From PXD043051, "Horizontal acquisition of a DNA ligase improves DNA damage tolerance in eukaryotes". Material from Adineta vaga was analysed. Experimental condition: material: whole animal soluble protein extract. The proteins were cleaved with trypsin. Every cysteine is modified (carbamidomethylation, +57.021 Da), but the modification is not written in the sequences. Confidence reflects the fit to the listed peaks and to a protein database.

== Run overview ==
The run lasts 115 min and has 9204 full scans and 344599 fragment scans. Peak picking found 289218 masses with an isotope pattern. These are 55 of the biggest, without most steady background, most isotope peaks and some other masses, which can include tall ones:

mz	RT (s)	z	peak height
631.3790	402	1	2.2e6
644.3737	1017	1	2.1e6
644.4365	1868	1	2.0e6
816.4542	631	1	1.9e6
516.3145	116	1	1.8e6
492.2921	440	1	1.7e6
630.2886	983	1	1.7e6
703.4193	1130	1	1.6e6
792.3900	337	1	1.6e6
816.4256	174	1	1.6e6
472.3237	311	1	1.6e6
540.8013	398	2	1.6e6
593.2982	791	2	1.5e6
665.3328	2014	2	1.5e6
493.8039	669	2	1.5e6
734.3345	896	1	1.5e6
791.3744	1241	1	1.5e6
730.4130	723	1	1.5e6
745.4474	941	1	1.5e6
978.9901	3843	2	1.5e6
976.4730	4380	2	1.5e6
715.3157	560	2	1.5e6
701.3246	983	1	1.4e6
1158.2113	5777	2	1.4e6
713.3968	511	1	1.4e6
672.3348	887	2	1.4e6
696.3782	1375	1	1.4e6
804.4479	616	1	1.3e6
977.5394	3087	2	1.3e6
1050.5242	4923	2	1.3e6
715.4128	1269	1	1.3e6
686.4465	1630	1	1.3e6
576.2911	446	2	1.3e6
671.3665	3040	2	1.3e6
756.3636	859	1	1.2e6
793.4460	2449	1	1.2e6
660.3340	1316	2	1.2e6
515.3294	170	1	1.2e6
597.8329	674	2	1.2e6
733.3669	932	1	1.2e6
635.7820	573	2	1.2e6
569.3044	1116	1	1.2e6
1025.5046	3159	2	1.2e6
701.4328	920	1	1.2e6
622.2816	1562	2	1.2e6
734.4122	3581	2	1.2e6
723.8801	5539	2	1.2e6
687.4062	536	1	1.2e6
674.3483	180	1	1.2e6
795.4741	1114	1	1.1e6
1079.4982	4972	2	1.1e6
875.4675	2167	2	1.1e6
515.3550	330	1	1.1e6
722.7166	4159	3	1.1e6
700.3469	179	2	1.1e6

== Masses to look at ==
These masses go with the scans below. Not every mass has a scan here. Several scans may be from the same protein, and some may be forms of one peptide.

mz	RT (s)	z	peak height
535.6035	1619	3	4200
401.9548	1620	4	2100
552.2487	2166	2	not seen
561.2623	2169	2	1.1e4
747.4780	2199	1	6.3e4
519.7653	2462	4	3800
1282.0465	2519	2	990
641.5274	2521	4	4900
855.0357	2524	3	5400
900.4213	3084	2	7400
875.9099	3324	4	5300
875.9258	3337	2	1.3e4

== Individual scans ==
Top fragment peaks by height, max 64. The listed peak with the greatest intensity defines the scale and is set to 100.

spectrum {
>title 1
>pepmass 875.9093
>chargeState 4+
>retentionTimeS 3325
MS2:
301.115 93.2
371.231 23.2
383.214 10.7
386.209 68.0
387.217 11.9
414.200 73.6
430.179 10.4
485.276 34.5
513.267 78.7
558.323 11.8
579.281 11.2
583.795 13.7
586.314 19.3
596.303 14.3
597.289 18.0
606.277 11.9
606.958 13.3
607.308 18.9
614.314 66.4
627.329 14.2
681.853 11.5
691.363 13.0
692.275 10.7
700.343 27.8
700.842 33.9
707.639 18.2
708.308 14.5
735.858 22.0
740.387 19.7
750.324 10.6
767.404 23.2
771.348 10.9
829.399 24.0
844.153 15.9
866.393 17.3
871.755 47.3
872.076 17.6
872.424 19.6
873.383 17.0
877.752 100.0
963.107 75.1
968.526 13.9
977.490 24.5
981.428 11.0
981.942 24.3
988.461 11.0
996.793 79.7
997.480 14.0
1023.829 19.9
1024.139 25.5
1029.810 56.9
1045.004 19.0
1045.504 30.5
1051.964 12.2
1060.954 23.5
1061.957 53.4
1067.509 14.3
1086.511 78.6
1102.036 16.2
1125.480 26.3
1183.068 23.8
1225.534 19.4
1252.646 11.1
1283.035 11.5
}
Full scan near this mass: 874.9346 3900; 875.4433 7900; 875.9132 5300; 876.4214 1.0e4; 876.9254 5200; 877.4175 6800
Fragment assignments: -
Peptide: not identified

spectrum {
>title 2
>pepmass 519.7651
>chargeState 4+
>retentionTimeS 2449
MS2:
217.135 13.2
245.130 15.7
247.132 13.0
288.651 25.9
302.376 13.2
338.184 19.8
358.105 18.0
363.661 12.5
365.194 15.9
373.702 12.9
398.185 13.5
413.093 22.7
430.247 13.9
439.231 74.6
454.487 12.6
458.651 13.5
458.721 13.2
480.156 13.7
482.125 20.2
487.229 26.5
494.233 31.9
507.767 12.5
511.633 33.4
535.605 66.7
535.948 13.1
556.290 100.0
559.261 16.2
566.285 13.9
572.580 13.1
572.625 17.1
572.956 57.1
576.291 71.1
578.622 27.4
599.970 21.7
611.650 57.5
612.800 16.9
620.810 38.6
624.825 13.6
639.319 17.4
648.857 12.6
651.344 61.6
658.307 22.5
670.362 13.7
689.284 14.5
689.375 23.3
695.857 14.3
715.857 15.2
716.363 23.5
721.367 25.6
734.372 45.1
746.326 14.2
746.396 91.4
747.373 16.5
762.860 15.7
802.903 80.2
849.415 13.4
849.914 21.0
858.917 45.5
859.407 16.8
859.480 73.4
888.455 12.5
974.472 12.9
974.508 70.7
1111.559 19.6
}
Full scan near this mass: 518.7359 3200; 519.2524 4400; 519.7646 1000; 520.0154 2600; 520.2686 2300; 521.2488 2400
Fragment assignments: y2 (338.184), y3 (439.231), y4 (576.291), y4 2+ (288.651), y5 (689.375), y6 (746.396), y6 2+ (373.702), y7 (859.480), y7 2+ (430.247), y8 (974.508), y9 (1111.559), y9 2+ (556.290), y10 2+ (620.810), y12 2+ (734.372), y13 2+ (802.903), y13 3+ (535.605), b2 (245.130), y4-NH3 (559.261), a2 (217.135), int(VQH) (365.194), int(HNIE) (494.233)
Peptide: MIVQHNIEHDLGLHTYR
Conf.: 0.99

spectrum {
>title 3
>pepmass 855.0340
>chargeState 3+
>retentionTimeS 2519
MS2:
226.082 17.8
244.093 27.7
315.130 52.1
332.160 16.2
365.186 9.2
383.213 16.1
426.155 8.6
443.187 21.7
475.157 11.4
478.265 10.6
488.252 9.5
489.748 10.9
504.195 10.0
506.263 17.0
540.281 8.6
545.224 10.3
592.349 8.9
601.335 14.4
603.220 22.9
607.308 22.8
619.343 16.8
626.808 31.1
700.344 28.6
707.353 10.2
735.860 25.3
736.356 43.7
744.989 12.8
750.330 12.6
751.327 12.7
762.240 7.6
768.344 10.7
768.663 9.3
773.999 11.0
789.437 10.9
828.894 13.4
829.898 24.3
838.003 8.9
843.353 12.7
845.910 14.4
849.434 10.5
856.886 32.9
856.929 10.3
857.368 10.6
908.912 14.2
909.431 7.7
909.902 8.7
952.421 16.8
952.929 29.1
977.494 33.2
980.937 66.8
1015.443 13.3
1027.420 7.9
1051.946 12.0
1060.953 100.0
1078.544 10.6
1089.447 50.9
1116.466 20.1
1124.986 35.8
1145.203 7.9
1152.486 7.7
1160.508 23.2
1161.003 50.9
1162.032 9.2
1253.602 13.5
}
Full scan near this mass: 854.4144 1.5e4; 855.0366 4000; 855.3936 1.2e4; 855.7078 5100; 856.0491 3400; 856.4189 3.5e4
Fragment assignments: y3 (383.213), y5 (607.308), y6 (736.356), y7 (849.434), y9 (977.494), y10 (1078.544), y13 2+ (707.353), y21 2+ (1160.508), b2 (244.093), b2-H2O (226.082), y21 2+ 13C (1161.003)
Peptide: DQGQCGSCWAFSTTGALESHHAR
Conf.: 0.90

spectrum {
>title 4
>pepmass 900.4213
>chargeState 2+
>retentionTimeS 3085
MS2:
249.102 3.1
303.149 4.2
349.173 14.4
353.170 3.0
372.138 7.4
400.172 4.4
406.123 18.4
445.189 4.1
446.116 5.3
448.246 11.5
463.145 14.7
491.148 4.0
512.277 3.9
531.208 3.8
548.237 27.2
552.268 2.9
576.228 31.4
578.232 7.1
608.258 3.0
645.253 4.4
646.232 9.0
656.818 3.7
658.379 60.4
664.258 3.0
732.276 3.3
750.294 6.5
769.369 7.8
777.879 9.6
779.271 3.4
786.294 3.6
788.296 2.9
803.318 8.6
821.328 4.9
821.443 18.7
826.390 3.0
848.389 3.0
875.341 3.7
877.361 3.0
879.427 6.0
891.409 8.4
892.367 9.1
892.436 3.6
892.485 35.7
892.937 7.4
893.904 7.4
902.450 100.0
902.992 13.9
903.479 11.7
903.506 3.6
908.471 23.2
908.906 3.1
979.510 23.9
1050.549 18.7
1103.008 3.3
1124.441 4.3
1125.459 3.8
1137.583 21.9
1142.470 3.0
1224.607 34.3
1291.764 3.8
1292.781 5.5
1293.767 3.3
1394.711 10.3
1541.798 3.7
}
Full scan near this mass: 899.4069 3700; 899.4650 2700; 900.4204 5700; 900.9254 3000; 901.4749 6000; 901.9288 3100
Fragment assignments: y3 (349.173), y4 (448.246), y6 (658.379), y7 (821.443), y8 (908.471), y9 (979.510), y10 (1050.549), y11 (1137.583), y12 (1224.607), y14 (1394.711), y15 2+ (777.879), b3 (406.123), b4 (463.145), b5 (576.228), b7 (750.294), b8 (821.328), b9 (892.367), b11 (1142.470), y15-NH3 2+ (769.369), b4-NH3 (446.116), b6-H2O (645.253), b6-NH3 (646.232), b7-H2O (732.276), b8-H2O (803.318), b9-NH3 (875.341), a5 (548.237), precursor-H2O 2+ (891.409), int(PIVSD) (512.277)
Peptide: NMCGISSAASYPIVSDK
Conf.: 0.99

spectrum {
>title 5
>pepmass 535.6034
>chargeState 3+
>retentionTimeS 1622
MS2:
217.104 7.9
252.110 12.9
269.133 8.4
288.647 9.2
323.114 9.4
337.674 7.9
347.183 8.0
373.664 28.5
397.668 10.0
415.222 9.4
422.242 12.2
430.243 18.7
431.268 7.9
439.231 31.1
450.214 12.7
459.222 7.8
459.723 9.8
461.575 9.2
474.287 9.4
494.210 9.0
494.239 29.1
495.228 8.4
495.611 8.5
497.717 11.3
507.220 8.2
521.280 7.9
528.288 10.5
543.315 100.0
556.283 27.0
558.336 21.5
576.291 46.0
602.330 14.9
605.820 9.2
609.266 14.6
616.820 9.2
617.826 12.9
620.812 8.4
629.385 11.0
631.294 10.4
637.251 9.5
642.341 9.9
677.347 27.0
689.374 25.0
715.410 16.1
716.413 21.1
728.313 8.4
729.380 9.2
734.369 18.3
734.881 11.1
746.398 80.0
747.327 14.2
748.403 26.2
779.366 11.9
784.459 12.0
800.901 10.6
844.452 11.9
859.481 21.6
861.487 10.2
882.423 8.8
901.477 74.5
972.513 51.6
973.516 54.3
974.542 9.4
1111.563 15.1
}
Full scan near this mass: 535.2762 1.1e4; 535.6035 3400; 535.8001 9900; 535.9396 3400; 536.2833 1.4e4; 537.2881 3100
Fragment assignments: y3 (439.231), y4 (576.291), y4 2+ (288.647), y5 (689.374), y6 (746.398), y7 (859.481), y7 2+ (430.243), y9 (1111.563), y9 2+ (556.283), y10 2+ (620.812), y11 2+ (677.347), y12 2+ (734.369), b2 (252.110), b4 (494.239), b5 (631.294), b6 2+ (373.664), y6-NH3 (729.380), b3-H2O (347.183), b6-H2O (728.313)
Peptide: HNLEHDLGLHTYR
Conf.: 0.50
Alternative assignments: HNIEHDLGLHTYR (prob. 0.50)
Leucine and isoleucine cannot be told apart here.

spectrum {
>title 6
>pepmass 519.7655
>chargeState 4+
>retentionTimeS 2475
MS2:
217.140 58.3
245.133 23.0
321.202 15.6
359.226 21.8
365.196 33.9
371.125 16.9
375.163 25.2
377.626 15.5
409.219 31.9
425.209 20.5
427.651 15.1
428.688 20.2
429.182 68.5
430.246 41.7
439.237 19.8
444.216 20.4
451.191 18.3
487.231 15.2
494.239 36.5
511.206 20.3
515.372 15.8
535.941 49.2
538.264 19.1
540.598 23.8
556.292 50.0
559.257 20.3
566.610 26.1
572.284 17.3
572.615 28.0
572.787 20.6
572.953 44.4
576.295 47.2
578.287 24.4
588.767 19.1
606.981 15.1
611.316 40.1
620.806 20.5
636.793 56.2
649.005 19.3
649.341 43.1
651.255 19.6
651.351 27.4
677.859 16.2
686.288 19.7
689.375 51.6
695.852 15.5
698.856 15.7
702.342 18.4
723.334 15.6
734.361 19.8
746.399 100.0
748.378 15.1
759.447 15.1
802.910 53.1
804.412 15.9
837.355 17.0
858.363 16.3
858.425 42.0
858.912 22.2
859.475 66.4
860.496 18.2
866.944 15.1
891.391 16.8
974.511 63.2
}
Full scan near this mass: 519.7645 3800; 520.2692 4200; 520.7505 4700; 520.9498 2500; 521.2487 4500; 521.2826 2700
The same precursor as scan 2 and at about the same time. Shared peaks include that scan's y6, y7, y7 2+, y8, y9 2+, y10 2+, y12 2+ and y13 2+.
Fragment assignments: y3 (439.237), y4 (576.295), y5 (689.375), y6 (746.399), y7 (859.475), y7 2+ (430.246), y8 (974.511), y9 2+ (556.292), y10 2+ (620.806), y12 2+ (734.361), y13 2+ (802.910), y14 2+ (866.944), y14 3+ (578.287), y15 3+ (611.316), y16 3+ (649.005), b2 (245.133), b11 3+ (444.216), y4-NH3 (559.257), y6-NH3 2+ (365.196), y14-NH3 2+ (858.425), a2 (217.140), int(GLHT) (409.219), int(HNIE) (494.239), y16 3+ 13C (649.341)
Peptide: MIVQHNIEHDLGLHTYR
Conf.: 0.99

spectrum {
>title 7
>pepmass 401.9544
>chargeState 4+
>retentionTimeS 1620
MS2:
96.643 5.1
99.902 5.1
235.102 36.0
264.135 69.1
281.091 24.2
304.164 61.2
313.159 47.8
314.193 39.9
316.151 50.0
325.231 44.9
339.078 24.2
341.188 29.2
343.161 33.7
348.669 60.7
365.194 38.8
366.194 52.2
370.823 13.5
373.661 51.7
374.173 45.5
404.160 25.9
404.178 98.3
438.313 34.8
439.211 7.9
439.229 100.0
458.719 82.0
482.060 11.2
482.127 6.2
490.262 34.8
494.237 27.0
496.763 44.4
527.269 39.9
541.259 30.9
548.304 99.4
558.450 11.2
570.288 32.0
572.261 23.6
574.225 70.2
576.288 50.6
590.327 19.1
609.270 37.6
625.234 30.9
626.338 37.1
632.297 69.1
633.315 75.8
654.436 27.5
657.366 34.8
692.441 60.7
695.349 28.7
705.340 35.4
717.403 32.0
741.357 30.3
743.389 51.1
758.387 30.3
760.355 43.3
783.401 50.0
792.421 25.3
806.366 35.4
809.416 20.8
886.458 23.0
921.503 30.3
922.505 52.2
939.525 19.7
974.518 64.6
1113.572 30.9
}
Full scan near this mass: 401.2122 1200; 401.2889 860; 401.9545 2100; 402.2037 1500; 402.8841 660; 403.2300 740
Fragment assignments: y3 (439.229), y4 (576.288), y8 (974.518), b3 (365.194), b4 (494.237), b5 2+ (316.151), b6 2+ (373.661), b8 2+ (458.719)
Peptide: HNLEHDLGLHTYR
Conf.: 0.50
Alternative assignments: HNIEHDLGLHTYR (prob. 0.50)
Leucine and isoleucine cannot be told apart here.

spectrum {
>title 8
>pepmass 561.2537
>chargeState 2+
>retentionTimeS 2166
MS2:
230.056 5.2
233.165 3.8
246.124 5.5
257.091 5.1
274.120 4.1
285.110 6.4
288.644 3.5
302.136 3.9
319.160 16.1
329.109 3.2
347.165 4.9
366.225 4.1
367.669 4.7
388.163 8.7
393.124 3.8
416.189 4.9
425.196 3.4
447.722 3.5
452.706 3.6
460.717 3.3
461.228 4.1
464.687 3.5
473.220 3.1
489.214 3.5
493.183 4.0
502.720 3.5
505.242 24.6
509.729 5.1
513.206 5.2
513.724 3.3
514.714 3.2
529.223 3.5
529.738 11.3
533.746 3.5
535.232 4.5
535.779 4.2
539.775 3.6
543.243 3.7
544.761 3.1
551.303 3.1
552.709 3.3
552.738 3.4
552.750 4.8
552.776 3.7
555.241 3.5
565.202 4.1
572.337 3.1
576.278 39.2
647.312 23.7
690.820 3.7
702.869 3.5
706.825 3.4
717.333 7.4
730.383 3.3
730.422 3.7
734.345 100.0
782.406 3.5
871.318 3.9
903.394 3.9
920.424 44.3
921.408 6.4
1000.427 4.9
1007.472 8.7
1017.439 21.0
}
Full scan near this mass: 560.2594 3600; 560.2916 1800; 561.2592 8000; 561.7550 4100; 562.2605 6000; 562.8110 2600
Fragment assignments: y3 (319.160), y4 (505.242), y5 (576.278), y5 2+ (288.644), y6 (647.312), y7 (734.345), y8 (920.424), y8 2+ (460.717), y9 (1007.472), b3 (388.163), y3-NH3 (302.136), y7-NH3 (717.333), y8-NH3 (903.394), precursor-NH3 2+ (552.738), int(SW-CO) (246.124), int(SW) (274.120), int(WSAA) (416.189)
Peptide: NSWSAAWGDK
Conf.: 0.98

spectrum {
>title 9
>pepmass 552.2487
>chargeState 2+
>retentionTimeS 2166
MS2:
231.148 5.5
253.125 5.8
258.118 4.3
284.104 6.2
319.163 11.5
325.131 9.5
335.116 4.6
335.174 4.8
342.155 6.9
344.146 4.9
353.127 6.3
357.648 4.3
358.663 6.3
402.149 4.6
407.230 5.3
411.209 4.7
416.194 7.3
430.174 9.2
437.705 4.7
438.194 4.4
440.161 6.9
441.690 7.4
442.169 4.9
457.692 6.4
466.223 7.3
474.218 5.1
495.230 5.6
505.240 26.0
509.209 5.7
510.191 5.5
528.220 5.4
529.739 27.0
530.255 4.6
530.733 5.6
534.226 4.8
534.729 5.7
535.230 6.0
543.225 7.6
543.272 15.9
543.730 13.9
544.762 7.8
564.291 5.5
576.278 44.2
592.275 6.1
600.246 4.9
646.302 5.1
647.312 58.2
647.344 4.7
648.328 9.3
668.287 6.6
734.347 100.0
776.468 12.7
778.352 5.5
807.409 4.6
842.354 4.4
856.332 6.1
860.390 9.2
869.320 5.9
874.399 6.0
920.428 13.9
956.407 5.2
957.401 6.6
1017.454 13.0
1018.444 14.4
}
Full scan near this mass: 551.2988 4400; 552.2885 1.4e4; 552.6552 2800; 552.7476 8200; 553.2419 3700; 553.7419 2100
Against scan 8, the neutral mass is about 18.01 Da lighter. Recurring here: that scan's y3, y4, y5, y6, y7 and y8.
Fragment assignments: y3 (319.163), y4 (505.240), y5 (576.278), y6 (647.312), y7 (734.347), y8 (920.428), y9 2+ (495.230), b5 (528.220), b8 (842.354), b9 (957.401), b3-NH3 (353.127), b4-NH3 (440.161), a3 (342.155), precursor-NH3 2+ (543.730), int(WSAA) (416.194), int(AWGD) (430.174)
Peptide: NS[Dehydrated]WSAAWGDK
Conf.: 0.90

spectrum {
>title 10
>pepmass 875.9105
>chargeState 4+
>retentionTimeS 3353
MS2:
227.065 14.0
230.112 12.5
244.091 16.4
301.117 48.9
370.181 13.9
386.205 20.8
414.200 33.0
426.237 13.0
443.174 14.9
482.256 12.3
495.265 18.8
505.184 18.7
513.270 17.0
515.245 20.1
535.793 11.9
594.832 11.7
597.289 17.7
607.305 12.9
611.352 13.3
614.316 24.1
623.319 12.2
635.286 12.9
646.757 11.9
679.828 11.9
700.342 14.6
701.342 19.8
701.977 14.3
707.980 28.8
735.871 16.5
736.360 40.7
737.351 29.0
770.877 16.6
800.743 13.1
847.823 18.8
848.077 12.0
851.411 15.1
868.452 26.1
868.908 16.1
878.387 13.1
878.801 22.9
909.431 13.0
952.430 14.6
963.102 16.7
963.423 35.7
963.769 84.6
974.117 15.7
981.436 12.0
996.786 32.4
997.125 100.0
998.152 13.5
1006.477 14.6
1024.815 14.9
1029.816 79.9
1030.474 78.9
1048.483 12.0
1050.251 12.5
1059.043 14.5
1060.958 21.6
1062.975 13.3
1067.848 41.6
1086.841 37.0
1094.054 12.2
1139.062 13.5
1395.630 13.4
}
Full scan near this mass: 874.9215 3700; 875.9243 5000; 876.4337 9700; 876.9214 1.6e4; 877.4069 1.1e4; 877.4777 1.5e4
Fragment assignments: -
Peptide: no confident match

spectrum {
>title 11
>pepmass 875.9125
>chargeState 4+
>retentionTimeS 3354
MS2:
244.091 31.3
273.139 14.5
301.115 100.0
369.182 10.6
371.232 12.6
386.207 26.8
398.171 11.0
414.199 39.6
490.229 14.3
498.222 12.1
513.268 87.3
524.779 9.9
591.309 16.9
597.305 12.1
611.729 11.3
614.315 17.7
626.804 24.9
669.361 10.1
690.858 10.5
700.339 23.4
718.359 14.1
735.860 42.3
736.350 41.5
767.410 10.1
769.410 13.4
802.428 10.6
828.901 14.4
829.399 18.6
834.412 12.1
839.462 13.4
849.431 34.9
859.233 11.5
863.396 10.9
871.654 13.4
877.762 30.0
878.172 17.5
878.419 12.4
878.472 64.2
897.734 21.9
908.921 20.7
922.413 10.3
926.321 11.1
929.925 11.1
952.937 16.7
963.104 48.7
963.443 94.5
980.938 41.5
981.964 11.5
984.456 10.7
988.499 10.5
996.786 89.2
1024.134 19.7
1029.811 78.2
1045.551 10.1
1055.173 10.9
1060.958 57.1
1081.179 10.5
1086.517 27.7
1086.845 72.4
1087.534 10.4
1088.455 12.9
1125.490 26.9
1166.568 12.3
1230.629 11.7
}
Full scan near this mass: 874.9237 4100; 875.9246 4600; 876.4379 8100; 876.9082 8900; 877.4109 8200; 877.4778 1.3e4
Fragment assignments: -
Peptide: no reliable match

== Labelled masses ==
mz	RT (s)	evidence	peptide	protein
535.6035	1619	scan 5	HNLEHDLGLHTYR (I or L uncertain)	Uncharacterized protein (A0A813WA04)
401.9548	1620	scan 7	HNLEHDLGLHTYR (I or L uncertain)	Uncharacterized protein (A0A813WA04)
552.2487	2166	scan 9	NS[Dehydrated]WSAAWGDK	a variant or close relative of Uncharacterized protein (A0A813WA04)
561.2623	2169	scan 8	NSWSAAWGDK	a variant or close relative of Uncharacterized protein (A0A813WA04)
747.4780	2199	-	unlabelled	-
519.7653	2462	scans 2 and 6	MIVQHNIEHDLGLHTYR	Uncharacterized protein (A0A813WA04)
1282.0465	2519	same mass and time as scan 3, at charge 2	DQGQCGSCWAFSTTGALESHHAR	a variant or close relative of Uncharacterized protein (A0A813WA04)
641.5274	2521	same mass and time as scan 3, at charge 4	DQGQCGSCWAFSTTGALESHHAR	a variant or close relative of Uncharacterized protein (A0A813WA04)
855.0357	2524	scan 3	DQGQCGSCWAFSTTGALESHHAR	a variant or close relative of Uncharacterized protein (A0A813WA04)
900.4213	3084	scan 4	NMCGISSAASYPIVSDK	a variant or close relative of Uncharacterized protein (A0A813WA04)
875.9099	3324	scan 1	unlabelled	-
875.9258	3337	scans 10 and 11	unlabelled	-

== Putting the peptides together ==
- Scans 2, 3, 4, 5, 6, 7, 8 and 9: 5 peptides of Uncharacterized protein (EDS130_LOCUS7282, A0A813WA04, Adineta ricciae) or of its close relatives.